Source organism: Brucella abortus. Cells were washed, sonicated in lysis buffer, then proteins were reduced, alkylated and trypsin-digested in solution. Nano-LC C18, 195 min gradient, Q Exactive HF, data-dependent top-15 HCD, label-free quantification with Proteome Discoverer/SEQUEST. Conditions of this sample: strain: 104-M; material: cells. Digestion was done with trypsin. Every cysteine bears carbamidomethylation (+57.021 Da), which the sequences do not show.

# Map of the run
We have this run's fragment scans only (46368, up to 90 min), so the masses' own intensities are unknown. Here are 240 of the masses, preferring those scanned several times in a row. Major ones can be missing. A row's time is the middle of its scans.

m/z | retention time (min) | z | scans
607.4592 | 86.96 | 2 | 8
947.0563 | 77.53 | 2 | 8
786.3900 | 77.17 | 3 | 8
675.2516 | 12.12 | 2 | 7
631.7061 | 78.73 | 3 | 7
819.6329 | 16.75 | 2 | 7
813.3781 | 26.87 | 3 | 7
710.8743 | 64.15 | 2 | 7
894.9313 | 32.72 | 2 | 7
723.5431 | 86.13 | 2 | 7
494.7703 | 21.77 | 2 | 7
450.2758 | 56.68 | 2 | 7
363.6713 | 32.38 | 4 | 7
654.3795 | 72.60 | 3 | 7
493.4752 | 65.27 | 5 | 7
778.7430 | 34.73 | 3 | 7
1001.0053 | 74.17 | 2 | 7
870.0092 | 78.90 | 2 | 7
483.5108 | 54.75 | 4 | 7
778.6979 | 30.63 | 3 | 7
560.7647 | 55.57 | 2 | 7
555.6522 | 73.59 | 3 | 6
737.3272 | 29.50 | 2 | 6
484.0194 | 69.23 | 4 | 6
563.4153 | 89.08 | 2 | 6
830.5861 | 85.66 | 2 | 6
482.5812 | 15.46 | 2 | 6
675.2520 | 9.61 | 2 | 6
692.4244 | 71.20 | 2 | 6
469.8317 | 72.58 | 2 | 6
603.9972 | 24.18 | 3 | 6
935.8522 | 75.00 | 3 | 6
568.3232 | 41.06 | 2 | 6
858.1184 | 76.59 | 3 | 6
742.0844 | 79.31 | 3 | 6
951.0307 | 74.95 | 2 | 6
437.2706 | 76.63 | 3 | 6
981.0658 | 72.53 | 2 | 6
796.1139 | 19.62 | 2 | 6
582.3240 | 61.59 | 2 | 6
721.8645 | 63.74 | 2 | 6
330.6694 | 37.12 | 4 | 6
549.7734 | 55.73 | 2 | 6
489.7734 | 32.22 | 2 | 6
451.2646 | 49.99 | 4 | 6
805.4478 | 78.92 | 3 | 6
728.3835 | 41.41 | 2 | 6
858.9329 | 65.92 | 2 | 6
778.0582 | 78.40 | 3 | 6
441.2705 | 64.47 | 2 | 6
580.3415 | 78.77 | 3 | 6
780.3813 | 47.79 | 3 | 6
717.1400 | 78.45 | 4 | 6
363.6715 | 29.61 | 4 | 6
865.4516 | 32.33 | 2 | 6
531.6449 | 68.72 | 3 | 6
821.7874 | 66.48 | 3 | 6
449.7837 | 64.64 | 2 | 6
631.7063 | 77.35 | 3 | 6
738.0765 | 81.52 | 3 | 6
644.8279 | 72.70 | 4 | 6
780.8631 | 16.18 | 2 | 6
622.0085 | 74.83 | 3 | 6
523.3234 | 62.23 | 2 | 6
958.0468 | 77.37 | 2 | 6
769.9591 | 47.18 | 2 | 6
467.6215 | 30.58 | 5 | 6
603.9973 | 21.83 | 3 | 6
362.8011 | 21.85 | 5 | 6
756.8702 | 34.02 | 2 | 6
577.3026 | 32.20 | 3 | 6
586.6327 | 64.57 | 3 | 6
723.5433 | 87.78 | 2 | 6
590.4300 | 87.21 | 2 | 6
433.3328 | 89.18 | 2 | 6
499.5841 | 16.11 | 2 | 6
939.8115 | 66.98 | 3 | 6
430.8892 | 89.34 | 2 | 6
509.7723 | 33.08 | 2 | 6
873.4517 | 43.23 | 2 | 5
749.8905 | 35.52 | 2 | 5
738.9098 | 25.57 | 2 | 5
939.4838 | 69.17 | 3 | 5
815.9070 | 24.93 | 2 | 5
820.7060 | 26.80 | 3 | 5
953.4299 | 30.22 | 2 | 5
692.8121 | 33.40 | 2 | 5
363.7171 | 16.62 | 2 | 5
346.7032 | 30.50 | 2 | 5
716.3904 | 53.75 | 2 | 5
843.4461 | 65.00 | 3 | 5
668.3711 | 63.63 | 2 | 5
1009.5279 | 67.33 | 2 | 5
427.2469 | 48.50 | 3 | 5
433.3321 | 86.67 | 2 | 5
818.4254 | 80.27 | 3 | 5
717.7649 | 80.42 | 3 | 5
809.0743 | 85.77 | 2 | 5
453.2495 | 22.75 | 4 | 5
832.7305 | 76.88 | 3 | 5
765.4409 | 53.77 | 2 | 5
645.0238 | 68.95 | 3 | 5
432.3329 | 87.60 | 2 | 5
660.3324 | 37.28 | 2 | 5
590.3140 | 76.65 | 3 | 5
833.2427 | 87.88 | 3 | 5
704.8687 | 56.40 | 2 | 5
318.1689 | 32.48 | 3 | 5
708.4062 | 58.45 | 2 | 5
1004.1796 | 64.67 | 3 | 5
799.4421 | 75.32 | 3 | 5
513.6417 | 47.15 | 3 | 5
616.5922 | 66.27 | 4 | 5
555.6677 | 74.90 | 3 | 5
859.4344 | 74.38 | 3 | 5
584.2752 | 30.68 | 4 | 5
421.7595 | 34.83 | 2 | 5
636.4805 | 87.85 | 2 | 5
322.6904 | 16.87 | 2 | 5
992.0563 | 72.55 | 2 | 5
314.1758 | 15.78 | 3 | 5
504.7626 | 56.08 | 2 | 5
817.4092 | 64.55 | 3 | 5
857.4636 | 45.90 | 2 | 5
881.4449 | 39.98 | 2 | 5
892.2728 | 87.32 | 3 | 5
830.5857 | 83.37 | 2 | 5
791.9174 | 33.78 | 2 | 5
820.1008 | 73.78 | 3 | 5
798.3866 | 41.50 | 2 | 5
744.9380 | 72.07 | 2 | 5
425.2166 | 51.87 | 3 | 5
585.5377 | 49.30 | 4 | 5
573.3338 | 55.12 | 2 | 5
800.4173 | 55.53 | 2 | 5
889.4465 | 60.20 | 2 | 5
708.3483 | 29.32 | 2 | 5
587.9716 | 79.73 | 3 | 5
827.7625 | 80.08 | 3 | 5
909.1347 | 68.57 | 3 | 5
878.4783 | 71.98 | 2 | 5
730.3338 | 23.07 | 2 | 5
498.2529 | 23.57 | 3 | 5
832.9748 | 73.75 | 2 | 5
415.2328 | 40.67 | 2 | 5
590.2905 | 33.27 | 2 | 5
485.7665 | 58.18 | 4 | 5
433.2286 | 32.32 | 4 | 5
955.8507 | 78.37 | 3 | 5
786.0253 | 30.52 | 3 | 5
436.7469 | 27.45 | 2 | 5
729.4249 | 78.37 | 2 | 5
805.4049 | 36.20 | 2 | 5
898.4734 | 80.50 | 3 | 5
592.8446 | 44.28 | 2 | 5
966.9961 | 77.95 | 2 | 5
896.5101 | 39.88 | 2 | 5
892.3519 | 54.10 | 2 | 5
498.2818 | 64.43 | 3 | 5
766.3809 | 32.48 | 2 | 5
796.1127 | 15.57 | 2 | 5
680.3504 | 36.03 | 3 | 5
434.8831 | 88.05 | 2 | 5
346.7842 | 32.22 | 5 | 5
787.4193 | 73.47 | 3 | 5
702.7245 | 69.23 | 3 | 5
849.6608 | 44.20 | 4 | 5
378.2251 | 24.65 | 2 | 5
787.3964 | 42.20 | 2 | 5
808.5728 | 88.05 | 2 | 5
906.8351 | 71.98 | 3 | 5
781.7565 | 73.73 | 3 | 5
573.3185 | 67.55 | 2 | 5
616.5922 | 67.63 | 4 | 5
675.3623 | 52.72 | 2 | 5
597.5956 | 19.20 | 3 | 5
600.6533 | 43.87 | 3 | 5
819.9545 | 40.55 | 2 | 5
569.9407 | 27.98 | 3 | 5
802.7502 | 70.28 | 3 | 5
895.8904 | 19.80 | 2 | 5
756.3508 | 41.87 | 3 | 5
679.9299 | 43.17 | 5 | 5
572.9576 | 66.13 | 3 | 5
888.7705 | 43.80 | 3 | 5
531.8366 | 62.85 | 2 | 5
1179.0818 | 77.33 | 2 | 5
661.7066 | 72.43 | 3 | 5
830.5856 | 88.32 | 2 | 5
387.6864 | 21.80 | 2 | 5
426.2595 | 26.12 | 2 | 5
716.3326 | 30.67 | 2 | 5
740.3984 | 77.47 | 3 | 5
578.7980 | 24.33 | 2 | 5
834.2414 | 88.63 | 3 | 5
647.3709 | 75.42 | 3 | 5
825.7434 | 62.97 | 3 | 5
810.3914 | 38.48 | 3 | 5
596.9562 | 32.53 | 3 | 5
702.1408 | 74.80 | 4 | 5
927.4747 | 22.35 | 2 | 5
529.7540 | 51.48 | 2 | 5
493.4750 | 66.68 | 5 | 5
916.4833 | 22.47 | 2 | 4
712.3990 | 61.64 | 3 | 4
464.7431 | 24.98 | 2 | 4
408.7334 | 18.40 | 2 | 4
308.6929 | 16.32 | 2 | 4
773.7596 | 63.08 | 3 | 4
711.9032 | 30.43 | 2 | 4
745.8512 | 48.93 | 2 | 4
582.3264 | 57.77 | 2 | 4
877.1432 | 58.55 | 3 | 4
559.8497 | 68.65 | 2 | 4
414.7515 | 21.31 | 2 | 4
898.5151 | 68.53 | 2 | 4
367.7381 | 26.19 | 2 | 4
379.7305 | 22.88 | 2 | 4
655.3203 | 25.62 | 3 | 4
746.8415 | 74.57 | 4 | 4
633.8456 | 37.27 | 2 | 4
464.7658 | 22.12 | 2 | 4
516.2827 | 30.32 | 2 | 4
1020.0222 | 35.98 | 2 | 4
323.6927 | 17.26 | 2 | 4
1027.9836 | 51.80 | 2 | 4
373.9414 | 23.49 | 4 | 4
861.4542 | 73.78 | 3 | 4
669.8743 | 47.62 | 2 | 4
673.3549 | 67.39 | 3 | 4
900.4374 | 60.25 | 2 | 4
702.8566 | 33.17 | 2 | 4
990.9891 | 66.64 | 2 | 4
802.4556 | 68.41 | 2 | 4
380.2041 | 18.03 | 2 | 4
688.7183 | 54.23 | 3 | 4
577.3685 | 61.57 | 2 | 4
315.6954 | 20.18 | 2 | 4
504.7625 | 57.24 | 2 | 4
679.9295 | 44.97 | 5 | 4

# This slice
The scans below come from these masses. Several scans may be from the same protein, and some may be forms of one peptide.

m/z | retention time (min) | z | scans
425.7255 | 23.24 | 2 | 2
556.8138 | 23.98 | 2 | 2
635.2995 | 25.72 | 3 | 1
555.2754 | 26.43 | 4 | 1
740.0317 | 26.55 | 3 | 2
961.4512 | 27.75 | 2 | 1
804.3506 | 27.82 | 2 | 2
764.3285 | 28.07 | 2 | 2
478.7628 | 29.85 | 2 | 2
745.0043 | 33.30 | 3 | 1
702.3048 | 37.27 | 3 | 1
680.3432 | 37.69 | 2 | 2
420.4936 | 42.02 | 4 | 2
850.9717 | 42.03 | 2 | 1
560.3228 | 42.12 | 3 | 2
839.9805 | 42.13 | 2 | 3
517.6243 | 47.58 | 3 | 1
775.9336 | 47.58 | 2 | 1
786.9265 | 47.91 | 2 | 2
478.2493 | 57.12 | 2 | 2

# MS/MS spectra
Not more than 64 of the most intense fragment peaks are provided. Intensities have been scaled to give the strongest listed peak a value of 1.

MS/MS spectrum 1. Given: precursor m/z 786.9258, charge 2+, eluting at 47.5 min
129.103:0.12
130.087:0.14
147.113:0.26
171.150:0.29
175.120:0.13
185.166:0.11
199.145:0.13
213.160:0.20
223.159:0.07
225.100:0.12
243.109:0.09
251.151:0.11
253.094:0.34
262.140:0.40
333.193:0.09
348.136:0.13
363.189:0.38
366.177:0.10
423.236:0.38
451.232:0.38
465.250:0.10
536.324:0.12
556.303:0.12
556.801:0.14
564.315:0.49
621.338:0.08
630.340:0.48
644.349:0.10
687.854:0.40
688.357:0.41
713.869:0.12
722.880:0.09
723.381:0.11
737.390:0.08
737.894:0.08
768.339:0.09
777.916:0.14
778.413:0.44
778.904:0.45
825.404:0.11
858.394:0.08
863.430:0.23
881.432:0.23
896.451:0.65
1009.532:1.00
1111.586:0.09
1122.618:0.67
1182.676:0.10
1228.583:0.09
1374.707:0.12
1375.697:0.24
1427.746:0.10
Fragment assignments: no ion series assigned
Leading candidate: not identified

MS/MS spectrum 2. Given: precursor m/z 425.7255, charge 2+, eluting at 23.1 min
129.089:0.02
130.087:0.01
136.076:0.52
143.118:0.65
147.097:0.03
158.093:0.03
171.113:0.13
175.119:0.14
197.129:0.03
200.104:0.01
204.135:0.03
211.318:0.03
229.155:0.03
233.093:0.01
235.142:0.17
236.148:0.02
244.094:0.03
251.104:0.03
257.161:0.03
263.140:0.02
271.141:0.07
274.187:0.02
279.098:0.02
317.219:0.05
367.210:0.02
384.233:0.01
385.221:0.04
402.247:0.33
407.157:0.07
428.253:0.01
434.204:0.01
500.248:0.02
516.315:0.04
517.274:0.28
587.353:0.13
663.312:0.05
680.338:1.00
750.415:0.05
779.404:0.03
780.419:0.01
Fragment assignments:
  136.076 Imm-Y
  143.118 a2
  158.093 y1-NH3
  171.113 b2
  175.119 y1
  244.094 internal-DQ
  251.104 internal-YD-CO
  257.161 y2-NH3
  263.140 internal-VY
  274.187 y2
  279.098 internal-YD
  385.221 y3-NH3
  402.247 y3
  407.157 internal-YDQ
  500.248 y4-NH3
  517.274 y4
  663.312 y5-NH3
  680.338 y5
  779.404 y6
Leading candidate: AVYDQVR
P(correct): 99%

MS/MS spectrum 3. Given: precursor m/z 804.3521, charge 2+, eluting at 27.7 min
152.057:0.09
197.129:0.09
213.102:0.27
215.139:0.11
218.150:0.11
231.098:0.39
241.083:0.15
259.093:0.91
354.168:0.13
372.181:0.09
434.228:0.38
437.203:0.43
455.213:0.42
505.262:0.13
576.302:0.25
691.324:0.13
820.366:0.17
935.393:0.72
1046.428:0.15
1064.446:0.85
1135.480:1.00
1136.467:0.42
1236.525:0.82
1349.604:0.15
Fragment assignments:
  197.129 internal-LT-H2O
  215.139 internal-LT
  218.150 y2
  231.098 a2
  241.083 b2-H2O
  259.093 b2
  354.168 b3-H2O
  372.181 b3
  434.228 y4
  455.213 b4-H2O
  505.262 y5
  576.302 y6
  691.324 y7
  820.366 y8
  935.393 y9
  1046.428 y10-H2O
  1064.446 y10
  1135.480 y11
  1236.525 y12
  1349.604 y13
Leading candidate: EELTAEDEDAASEAK
P(correct): 99%

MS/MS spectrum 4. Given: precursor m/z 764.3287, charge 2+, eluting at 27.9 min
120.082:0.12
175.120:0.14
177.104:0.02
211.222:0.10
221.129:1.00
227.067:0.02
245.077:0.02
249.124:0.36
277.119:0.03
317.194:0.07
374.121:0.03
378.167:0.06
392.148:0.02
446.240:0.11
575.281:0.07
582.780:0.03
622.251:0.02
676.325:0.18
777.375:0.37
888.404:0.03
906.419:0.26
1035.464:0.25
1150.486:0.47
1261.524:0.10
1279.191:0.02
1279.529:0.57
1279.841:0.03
Fragment assignments:
  120.082 Imm-F
  175.120 y1
  221.129 a2
  227.067 internal-ED-H2O
  245.077 internal-ED
  249.124 b2
  277.119 internal-FE
  317.194 y3
  374.121 internal-EDE
  378.167 b3
  392.148 internal-FED
  446.240 y4
  575.281 y5
  676.325 y6
  777.375 y7
  888.404 y8-H2O
  906.419 y8
  1035.464 y9
  1150.486 y10
  1261.524 y11-H2O
  1279.529 y11
Leading candidate: TFEDEETTEEAAR
P(correct): 99%

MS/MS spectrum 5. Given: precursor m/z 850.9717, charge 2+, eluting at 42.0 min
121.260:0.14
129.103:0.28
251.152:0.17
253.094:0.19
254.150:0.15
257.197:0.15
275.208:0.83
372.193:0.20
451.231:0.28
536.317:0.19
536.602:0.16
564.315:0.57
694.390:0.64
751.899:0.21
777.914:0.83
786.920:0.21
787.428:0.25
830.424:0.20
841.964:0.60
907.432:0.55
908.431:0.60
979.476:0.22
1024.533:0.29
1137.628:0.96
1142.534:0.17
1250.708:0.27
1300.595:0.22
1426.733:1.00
Fragment assignments:
  129.103 y1-H2O
  251.152 internal-HL
  253.094 internal-DH
  257.197 y2-H2O
  275.208 y2
  451.231 b4
  536.317 a5
  564.315 b5
  694.390 y12++
  751.899 y13++
  777.914 b14++
  841.964 parent-H2O++
  1024.533 y9
  1137.628 y10
  1250.708 y11
  1426.733 b13
Leading candidate: VVDHLLANINVTDKK plus a sodium ion in place of a proton (+21.982 Da), site not determined
P(correct): 90%

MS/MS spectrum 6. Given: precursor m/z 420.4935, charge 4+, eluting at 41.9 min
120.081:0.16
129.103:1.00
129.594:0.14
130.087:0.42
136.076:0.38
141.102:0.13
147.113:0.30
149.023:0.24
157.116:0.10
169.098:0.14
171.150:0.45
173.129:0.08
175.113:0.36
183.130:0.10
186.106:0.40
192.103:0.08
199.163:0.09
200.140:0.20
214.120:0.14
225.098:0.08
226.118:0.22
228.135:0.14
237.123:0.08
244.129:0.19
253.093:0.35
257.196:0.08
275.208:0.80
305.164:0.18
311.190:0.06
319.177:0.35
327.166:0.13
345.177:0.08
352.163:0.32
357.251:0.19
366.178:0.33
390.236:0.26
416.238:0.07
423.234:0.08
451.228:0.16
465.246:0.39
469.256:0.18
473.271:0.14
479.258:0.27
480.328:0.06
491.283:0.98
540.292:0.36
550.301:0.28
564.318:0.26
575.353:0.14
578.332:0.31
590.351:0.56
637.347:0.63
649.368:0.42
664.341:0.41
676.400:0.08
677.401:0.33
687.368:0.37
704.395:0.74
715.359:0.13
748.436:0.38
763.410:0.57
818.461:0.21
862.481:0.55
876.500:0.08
Compared with scan 5, the neutral mass is about 21.98 Da lighter. Shared peaks include scan 5's b4, b5 and y2.
Fragment assignments:
  129.103 y1-H2O
  129.594 y2-NH3++
  130.087 y1-NH3
  147.113 y1
  171.150 a2
  200.140 internal-NI-CO
  214.120 internal-NV
  225.098 internal-DH-CO
  226.118 b4++
  228.135 internal-NI
  244.129 internal-DK
  253.093 internal-DH
  257.196 y2-H2O
  275.208 y2
  327.166 internal-TDK-H2O
  345.177 internal-TDK
  352.163 internal-VDH
  366.178 internal-DHL
  390.236 y3
  416.238 parent-NH3++++
  423.234 b8-NH3++
  451.228 b4
  465.246 internal-VDHL
  473.271 y4-H2O
  491.283 y4
  564.318 b5
  590.351 y5
  677.401 b6
  687.368 y6-NH3
  704.395 y6
  748.436 b7
  862.481 b8
Leading candidate: VVDHLLANINVTDKK
P(correct): 99%

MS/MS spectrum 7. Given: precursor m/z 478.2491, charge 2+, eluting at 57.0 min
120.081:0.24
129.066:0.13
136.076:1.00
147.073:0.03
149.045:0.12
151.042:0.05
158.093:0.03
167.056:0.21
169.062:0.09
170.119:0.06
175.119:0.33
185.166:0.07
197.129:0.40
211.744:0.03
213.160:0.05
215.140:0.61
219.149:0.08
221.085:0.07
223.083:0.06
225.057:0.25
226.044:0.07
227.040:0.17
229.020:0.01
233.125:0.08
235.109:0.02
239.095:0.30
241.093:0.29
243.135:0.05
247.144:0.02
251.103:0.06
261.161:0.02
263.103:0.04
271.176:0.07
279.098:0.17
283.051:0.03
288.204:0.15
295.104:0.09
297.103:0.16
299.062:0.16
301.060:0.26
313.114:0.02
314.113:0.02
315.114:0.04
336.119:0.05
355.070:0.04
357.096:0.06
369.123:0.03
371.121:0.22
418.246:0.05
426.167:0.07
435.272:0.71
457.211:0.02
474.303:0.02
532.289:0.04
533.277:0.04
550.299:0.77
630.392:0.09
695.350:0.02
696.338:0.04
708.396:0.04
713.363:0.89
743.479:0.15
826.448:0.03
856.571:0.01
Fragment assignments:
  120.081 Imm-F
  136.076 Imm-Y
  158.093 y1-NH3
  175.119 y1
  215.140 a2
  235.109 internal-DF-CO
  243.135 b2
  251.103 internal-YD-CO
  261.161 internal-FL
  263.103 internal-DF
  271.176 y2-NH3
  279.098 internal-YD
  288.204 y2
  418.246 y3-NH3
  426.167 internal-YDF
  435.272 y3
  532.289 y4-H2O
  533.277 y4-NH3
  550.299 y4
  695.350 y5-H2O
  696.338 y5-NH3
  713.363 y5
  826.448 y6
Leading candidate: EIYDFLR
P(correct): 99%

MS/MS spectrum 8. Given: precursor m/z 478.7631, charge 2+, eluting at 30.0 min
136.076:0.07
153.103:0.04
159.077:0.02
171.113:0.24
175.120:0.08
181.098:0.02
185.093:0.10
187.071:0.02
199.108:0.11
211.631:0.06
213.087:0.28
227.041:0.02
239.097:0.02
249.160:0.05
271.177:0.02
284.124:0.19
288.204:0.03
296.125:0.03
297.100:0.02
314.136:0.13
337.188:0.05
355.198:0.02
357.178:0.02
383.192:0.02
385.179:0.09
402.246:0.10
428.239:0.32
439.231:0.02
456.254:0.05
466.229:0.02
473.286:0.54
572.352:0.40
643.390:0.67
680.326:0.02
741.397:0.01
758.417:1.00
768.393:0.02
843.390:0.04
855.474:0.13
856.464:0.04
Fragment assignments:
  159.077 internal-DA-CO
  171.113 a2
  175.120 y1
  181.098 b2-H2O
  185.093 internal-PD-CO
  187.071 internal-DA
  199.108 b2
  213.087 internal-PD
  271.177 y2-NH3
  284.124 internal-PDA
  288.204 y2
  296.125 b3-H2O
  314.136 b3
  357.178 internal-DAVA
  383.192 internal-PDAV
  402.246 y3
  428.239 y8++
  456.254 y4-NH3
  466.229 b5-H2O
  473.286 y4
  572.352 y5
  643.390 y6
  741.397 y7-NH3
  758.417 y7
  855.474 y8
Leading candidate: TPDAVANLR
P(correct): 99%

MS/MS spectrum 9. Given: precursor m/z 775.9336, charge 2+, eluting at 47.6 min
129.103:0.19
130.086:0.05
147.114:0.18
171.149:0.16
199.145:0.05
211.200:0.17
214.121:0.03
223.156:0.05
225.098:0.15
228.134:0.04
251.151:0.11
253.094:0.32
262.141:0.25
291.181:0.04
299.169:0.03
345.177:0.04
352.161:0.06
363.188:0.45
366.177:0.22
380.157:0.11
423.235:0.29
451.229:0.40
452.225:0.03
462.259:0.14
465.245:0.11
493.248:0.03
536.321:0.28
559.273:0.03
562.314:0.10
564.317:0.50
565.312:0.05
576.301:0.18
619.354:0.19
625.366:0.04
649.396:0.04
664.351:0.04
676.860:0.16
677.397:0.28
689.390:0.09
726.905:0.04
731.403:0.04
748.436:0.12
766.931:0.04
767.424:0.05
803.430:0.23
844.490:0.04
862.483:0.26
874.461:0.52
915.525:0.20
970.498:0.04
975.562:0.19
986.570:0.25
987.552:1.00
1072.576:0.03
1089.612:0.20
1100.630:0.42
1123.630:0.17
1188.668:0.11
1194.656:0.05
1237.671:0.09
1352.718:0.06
Against scan 6, the neutral mass is about 128.09 Da lighter. Recurring here: scan 6's b4, b5, b6, b7, b8 and y1. Moved by the same mass: scan 6's y3 to 262.141 (y2 here), y4 to 363.188 (y3 here), y5 to 462.259 (y4 here), y6 to 576.301 (y5 here).
Fragment assignments:
  129.103 y1-H2O
  130.086 y1-NH3
  147.114 y1
  171.149 a2
  199.145 b2
  214.121 internal-NV
  223.156 internal-HL-CO
  225.098 internal-DH-CO
  228.134 internal-NI
  251.151 internal-HL
  253.094 internal-DH
  262.141 y2
  345.177 y3-H2O
  352.161 internal-VDH
  363.188 y3
  366.177 internal-DHL
  423.235 b8-NH3++
  451.229 b4
  462.259 y4
  465.245 internal-VDHL
  536.321 a5
  559.273 y5-NH3
  564.317 b5
  576.301 y5
  619.354 y11++
  676.860 y12++
  677.397 b6
  689.390 y6
  748.436 b7
  766.931 parent-H2O++
  767.424 parent-NH3++
  803.430 y7
  862.483 b8
  874.461 y8
  975.562 b9
  987.552 y9
  1072.576 b10-NH3
  1089.612 b10
  1100.630 y10
  1188.668 b11
  1352.718 y12
Leading candidate: VVDHLLANINVTDK
P(correct): 99%
Looks chimeric with: GVEAAHAALQIVSER, 2+, precursor 775.92. Ions: y6 731.403, y7 844.490, y8 915.525, y9 986.570, y10 1123.630, y11 1194.656

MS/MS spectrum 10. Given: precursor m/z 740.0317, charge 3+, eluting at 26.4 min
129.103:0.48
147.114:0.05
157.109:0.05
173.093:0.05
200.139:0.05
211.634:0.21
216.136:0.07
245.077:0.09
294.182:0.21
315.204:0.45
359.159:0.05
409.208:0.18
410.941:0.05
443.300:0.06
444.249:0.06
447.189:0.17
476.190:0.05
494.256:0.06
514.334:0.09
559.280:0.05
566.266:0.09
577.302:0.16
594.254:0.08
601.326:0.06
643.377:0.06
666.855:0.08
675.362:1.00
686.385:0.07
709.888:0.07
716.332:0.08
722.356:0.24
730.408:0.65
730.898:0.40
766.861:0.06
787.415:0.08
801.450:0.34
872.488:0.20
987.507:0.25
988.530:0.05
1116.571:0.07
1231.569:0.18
Fragment assignments:
  129.103 y1-H2O
  147.114 y1
  173.093 internal-TA
  200.139 y2-H2O
  216.136 internal-SK
  245.077 internal-ED
  315.204 b3
  359.159 internal-AASE
  443.300 y4
  444.249 b4
  494.256 b9++
  514.334 y5
  643.377 y6
  686.385 b6
  716.332 y14++
  730.408 y7
  766.861 y15++
  787.415 b7
  801.450 y8
  872.488 y9
  987.507 b9
  1116.571 y11
  1231.569 b11
Leading candidate: VSKEELTAEDEDAASEAKPAK
P(correct): 99%

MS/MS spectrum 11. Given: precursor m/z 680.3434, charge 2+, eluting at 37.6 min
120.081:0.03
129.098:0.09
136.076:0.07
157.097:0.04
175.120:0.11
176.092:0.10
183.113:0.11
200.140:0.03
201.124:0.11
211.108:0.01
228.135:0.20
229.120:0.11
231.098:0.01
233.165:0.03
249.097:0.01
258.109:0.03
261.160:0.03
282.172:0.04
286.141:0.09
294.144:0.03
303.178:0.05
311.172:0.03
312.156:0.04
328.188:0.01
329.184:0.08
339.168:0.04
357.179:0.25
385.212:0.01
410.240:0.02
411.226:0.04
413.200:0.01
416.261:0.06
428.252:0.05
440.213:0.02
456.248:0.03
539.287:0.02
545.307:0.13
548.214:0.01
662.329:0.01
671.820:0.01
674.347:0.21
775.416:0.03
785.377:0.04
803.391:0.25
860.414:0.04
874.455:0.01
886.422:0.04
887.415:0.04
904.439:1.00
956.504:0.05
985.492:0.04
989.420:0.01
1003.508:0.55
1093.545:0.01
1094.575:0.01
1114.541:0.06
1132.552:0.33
Fragment assignments:
  157.097 internal-GV
  175.120 y1
  183.113 internal-VT-H2O
  200.140 a3
  201.124 internal-VT
  211.108 internal-VE-H2O
  228.135 b3
  229.120 internal-VE
  231.098 internal-TE
  286.141 internal-GVE
  303.178 y2
  328.188 internal-VEV
  329.184 a4
  339.168 b4-H2O
  357.179 b4
  385.212 internal-GVEV
  416.261 y3
  428.252 a5
  456.248 b5
  539.287 b6-H2O
  545.307 y4
  674.347 y5
  785.377 y6-H2O
  803.391 y6
  886.422 y7-H2O
  887.415 y7-NH3
  904.439 y7
  985.492 y8-H2O
  1003.508 y8
  1114.541 y9-H2O
  1132.552 y9
Leading candidate: AGVEVTEEELQR
P(correct): 99%

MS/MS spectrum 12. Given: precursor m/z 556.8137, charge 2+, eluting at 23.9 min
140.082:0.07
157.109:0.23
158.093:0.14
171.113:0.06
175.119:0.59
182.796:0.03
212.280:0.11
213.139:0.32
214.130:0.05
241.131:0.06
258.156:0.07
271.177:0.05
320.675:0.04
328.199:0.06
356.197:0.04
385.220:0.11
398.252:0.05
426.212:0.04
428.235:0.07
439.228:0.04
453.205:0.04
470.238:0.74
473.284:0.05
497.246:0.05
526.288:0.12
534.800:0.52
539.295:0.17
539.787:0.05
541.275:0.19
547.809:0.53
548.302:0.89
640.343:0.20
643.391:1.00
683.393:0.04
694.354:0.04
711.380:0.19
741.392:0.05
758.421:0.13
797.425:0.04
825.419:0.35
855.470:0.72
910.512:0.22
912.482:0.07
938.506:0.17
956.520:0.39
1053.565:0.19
Against scan 8, the neutral mass is about 156.10 Da heavier. Shared peaks include scan 8's y1, y4, y6, y7, y8 and y8++. Shifted by that mass: scan 8's b3 to 470.238 (b4 here).
Fragment assignments:
  157.109 y1-H2O
  158.093 y1-NH3
  171.113 internal-AV
  175.119 y1
  241.131 b2-NH3
  258.156 b2
  271.177 y2-NH3
  320.675 b6++
  356.197 b7++
  385.220 y3-NH3
  428.235 y8++
  453.205 b4-NH3
  470.238 b4
  473.284 y4
  541.275 b5
  547.809 parent-H2O++
  548.302 parent-NH3++
  640.343 b6
  643.391 y6
  694.354 b7-NH3
  711.380 b7
  741.392 y7-NH3
  758.421 y7
  797.425 a8
  825.419 b8
  855.470 y8
  910.512 a9
  938.506 b9
  956.520 y9
Leading candidate: RTPDAVANLR
P(correct): 99%

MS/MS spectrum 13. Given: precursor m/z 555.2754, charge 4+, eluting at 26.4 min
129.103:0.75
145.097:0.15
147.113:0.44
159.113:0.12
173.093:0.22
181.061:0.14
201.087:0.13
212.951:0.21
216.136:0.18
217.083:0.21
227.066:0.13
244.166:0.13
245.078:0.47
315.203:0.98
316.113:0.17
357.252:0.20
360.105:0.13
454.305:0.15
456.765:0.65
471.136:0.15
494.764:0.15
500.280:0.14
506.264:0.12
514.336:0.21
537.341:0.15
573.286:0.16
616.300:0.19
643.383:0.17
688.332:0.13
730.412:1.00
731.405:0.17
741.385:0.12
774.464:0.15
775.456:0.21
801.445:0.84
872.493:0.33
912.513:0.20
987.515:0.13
The same neutral mass as scan 10, at another charge and at about the same time. Recurring here: that scan's b3, b9, y1, y5, y6, y7, y8 and y9.
Fragment assignments:
  129.103 y1-H2O
  145.097 internal-TA-CO
  147.113 y1
  159.113 a2
  173.093 internal-TA
  201.087 internal-AE
  216.136 internal-SK
  217.083 internal-SE
  227.066 internal-ED-H2O
  245.078 internal-ED
  315.203 b3
  316.113 internal-AED
  360.105 internal-DED
  514.336 y5
  573.286 b5
  616.300 b11++
  643.383 y6
  730.412 y7
  801.445 y8
  872.493 y9
  987.515 b9
Leading candidate: VSKEELTAEDEDAASEAKPAK
P(correct): 99%

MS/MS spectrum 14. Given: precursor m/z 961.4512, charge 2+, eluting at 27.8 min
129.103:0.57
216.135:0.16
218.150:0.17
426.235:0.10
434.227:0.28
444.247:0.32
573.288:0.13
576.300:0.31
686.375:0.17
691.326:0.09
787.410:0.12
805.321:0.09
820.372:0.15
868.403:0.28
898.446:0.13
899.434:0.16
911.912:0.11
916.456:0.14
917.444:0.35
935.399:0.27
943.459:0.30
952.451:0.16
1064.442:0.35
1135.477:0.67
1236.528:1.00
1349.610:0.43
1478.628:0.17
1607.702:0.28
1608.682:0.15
Compared with scan 13, the neutral mass is about 296.18 Da lighter. Recurring here: scan 13's b5. Shifted by that mass: that scan's y5 to 218.150 (y2 here), y7 to 434.227 (y4 here), y9 to 576.300 (y6 here).
Fragment assignments:
  129.103 y1-H2O
  216.135 internal-SK
  218.150 y2
  426.235 b4-H2O
  434.227 y4
  444.247 b4
  573.288 b5
  576.300 y6
  686.375 b6
  691.326 y7
  820.372 y8
  868.403 y16++
  911.912 y17++
  935.399 y9
  952.451 parent-H2O++
  1064.442 y10
  1135.477 y11
  1236.528 y12
  1349.610 y13
  1607.702 y15
Leading candidate: VSKEELTAEDEDAASEAK
P(correct): 99%

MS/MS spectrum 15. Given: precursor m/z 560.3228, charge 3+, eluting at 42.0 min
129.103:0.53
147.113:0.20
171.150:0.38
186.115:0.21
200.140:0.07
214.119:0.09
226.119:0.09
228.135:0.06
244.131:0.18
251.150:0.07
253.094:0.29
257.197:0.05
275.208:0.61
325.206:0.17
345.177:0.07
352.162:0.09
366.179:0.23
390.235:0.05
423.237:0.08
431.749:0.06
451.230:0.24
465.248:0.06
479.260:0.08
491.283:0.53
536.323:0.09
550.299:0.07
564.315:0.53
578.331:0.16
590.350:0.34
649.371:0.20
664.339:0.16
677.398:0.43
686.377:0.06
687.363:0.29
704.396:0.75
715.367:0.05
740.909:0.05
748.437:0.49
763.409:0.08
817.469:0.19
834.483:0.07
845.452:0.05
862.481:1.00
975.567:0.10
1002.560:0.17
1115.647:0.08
Same neutral mass as scan 6, in a different charge state and at about the same time. Recurring here: scan 6's b7, b8, y1, y2, y3, y4, y5 and y6.
Fragment assignments:
  129.103 y1-H2O
  147.113 y1
  171.150 a2
  200.140 internal-NI-CO
  214.119 internal-NV
  226.119 b4++
  228.135 internal-NI
  244.131 internal-DK
  251.150 internal-HL
  253.094 internal-DH
  257.197 y2-H2O
  275.208 y2
  345.177 internal-TDK
  352.162 internal-VDH
  366.179 internal-DHL
  390.235 y3
  423.237 a4
  431.749 b8++
  451.230 b4
  465.248 internal-VDHL
  479.260 internal-DHLL
  491.283 y4
  536.323 a5
  564.315 b5
  590.350 y5
  677.398 b6
  686.377 y6-H2O
  687.363 y6-NH3
  704.396 y6
  740.909 y13++
  748.437 b7
  817.469 y7
  834.483 a8
  845.452 b8-NH3
  862.481 b8
  975.567 b9
  1002.560 y9
  1115.647 y10
Leading candidate: VVDHLLANINVTDKK
P(correct): 99%

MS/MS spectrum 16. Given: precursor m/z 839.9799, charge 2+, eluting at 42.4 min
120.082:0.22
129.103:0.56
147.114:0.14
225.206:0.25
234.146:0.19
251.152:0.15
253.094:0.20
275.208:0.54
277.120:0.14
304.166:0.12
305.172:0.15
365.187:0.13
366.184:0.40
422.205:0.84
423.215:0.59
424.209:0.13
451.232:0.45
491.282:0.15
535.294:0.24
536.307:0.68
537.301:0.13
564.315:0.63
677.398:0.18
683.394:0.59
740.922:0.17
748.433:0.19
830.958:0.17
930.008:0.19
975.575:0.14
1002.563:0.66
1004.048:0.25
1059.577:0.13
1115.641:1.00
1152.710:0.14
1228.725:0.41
Same neutral mass as scan 6, at another charge and at about the same time. Shared peaks include scan 6's b4, b5, b6, b7, y1, y2 and y4.
Fragment assignments:
  129.103 y1-H2O
  147.114 y1
  251.152 internal-HL
  253.094 internal-DH
  275.208 y2
  451.232 b4
  491.282 y4
  536.307 b10-H2O++
  564.315 b5
  677.398 b6
  683.394 y12++
  740.922 y13++
  748.433 b7
  975.575 b9
  1002.563 y9
  1115.641 y10
  1228.725 y11
Leading candidate: VVDHLLANINVTDKK
P(correct): 99%

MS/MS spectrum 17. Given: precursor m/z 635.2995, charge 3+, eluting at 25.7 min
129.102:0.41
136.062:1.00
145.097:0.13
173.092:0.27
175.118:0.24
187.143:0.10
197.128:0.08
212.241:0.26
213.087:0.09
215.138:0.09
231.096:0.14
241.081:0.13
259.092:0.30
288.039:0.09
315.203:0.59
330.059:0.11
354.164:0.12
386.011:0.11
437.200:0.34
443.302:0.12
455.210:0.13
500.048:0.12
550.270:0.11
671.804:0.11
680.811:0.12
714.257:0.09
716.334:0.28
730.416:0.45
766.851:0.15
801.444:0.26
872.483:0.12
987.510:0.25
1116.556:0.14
Compared with scan 3, the neutral mass is about 296.19 Da heavier. The peaks in common include scan 3's b2. Shifted by that mass: that scan's y4 to 730.416 (y7 here), y5 to 801.444 (y8 here), y6 to 872.483 (y9 here), y7 to 987.510 (y10 here), y8 to 1116.556 (y11 here).
Fragment assignments:
  129.102 y1-H2O
  145.097 internal-TA-CO
  173.092 internal-TA
  187.143 internal-LT-CO
  197.128 internal-LT-H2O
  215.138 internal-LT
  231.096 a2
  241.081 b2-H2O
  259.092 b2
  315.203 y3
  354.164 b3-H2O
  443.302 y4
  455.210 b4-H2O
  550.270 y11-NH3++
  671.804 y13-H2O++
  680.811 y13++
  716.334 y14++
  730.416 y7
  766.851 y15++
  801.444 y8
  872.483 y9
  987.510 y10
  1116.556 y11
Leading candidate: EELTAEDEDAASEAKPAK
P(correct): 99%

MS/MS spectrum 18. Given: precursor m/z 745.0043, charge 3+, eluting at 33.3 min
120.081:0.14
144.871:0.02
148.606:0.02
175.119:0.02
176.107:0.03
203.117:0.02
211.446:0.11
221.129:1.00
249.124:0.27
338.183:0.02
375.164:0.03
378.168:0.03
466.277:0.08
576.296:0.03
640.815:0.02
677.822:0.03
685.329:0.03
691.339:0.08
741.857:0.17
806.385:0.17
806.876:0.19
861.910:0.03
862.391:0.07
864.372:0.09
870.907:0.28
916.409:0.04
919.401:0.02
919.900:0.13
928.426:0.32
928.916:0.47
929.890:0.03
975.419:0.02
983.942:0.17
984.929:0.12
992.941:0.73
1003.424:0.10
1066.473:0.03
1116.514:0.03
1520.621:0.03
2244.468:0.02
Fragment assignments:
  120.081 Imm-F
  221.129 a2
  249.124 b2
  378.168 b3
  466.277 y3
  576.296 y9++
  640.815 y10++
  691.339 y11++
  741.857 y12++
  806.385 y13++
  862.391 y14-NH3++
  870.907 y14++
  919.900 y15-NH3++
  928.426 y15++
  983.942 y16-H2O++
  992.941 y16++
  1066.473 y17++
Leading candidate: TFEDEETTEEAAREEYRK
P(correct): 99%

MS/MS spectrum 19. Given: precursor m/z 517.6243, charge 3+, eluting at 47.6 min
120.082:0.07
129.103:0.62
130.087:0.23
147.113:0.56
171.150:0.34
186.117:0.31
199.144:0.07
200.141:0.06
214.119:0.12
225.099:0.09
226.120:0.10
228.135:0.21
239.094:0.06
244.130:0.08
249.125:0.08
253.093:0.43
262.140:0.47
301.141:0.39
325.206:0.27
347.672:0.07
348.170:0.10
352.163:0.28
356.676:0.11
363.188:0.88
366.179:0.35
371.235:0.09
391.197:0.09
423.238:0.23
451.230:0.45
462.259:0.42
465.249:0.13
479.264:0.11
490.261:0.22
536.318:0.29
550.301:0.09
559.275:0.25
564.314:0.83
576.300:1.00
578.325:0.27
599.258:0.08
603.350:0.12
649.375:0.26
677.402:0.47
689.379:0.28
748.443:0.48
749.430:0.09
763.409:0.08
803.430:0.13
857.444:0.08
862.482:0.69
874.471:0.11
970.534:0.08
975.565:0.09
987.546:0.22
Same neutral mass as scan 9, in a different charge state and at about the same time. Shared peaks include scan 9's y2, y3, y4, y5, y6, y7, y8 and y9.
Fragment assignments:
  129.103 y1-H2O
  130.087 y1-NH3
  147.113 y1
  171.150 a2
  199.144 b2
  200.141 internal-NI-CO
  214.119 internal-NV
  225.099 internal-DH-CO
  226.120 b4++
  228.135 internal-NI
  244.130 y2-H2O
  253.093 internal-DH
  262.140 y2
  352.163 internal-VDH
  363.188 y3
  366.179 internal-DHL
  423.238 a4
  451.230 b4
  462.259 y4
  465.249 internal-VDHL
  479.264 internal-DHLL
  536.318 a5
  559.275 y5-NH3
  564.314 b5
  576.300 y5
  677.402 b6
  689.379 y6
  748.443 b7
  803.430 y7
  857.444 y8-NH3
  862.482 b8
  874.471 y8
  970.534 y9-NH3
  975.565 b9
  987.546 y9
Leading candidate: VVDHLLANINVTDK
P(correct): 99%

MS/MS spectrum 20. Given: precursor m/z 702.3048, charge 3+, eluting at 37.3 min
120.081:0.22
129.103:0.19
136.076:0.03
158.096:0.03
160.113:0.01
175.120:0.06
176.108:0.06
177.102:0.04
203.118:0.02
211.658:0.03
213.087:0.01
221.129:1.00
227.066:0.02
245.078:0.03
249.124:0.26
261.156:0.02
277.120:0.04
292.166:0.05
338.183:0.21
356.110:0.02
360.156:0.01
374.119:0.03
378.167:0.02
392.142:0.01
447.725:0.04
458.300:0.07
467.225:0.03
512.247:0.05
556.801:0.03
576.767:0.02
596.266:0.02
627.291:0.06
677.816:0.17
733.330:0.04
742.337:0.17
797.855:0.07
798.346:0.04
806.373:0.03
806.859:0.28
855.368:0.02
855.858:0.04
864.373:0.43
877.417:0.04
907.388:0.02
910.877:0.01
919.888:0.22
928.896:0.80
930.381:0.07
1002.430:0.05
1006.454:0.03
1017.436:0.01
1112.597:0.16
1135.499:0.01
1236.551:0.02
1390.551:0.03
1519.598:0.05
Relative to scan 18, this peptide measures about 128.10 Da lighter. Recurring here: scan 18's b2 and b3. Shifted by that mass, divided by the ion's charge: scan 18's y3 to 338.183 (y2 here), y9++ to 512.247 (y8++ here), y10++ to 576.767 (y9++ here), y11++ to 627.291 (y10++ here), y12++ to 677.816 (y11++ here).
Fragment assignments:
  120.081 Imm-F
  136.076 Imm-Y
  175.120 y1
  221.129 a2
  227.066 internal-ED-H2O
  245.078 internal-ED
  249.124 b2
  277.120 internal-FE
  338.183 y2
  356.110 internal-EDE-H2O
  360.156 b3-H2O
  374.119 internal-EDE
  378.167 b3
  447.725 y7++
  467.225 y3
  512.247 y8++
  576.767 y9++
  596.266 y4
  627.291 y10++
  677.816 y11++
  733.330 y12-H2O++
  742.337 y12++
  797.855 y13-H2O++
  798.346 y13-NH3++
  806.373 y6-NH3
  806.859 y13++
  855.368 y14-H2O++
  855.858 y14-NH3++
  864.373 y14++
  877.417 y7-NH3
  919.888 y15-H2O++
  928.896 y15++
  1002.430 y16++
  1006.454 y8-NH3
  1135.499 y9-NH3
  1236.551 y10-NH3
Leading candidate: TFEDEETTEEAAREEYR
P(correct): 99%

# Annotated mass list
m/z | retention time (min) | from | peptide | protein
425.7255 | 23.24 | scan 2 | AVYDQVR | tig
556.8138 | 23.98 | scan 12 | RTPDAVANLR | tig
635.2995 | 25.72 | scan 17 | EELTAEDEDAASEAKPAK | tig
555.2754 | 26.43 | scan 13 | VSKEELTAEDEDAASEAKPAK | tig
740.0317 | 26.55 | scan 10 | VSKEELTAEDEDAASEAKPAK | tig
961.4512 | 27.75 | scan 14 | VSKEELTAEDEDAASEAK | tig
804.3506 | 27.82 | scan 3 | EELTAEDEDAASEAK | tig
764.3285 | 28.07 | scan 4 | TFEDEETTEEAAR | tig
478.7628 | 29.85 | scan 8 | TPDAVANLR | tig
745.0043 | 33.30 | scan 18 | TFEDEETTEEAAREEYRK | tig
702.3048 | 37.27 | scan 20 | TFEDEETTEEAAREEYR | tig
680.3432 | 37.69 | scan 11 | AGVEVTEEELQR | tig
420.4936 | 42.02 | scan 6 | VVDHLLANINVTDKK | tig
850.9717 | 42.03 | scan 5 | VVDHLLANINVTDKK plus a sodium ion in place of a proton (+21.982 Da), site not determined | tig
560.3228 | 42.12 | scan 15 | VVDHLLANINVTDKK | tig
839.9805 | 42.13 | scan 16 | VVDHLLANINVTDKK | tig
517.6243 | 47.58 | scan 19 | VVDHLLANINVTDK | tig
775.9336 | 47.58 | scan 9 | VVDHLLANINVTDK | tig
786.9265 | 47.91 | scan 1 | unknown | -
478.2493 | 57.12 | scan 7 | EIYDFLR | tig

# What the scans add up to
- Scans 2, 3, 4, 5, 6, 7, 8, 9, 10, 11, 12, 13, 14, 15, 16, 17, 18, 19 and 20: 14 peptides of Trigger factor (tig, Q57DK9). These scans cover residues 334-351, 370-388, 396-412 and 420-455 of its 471 residues.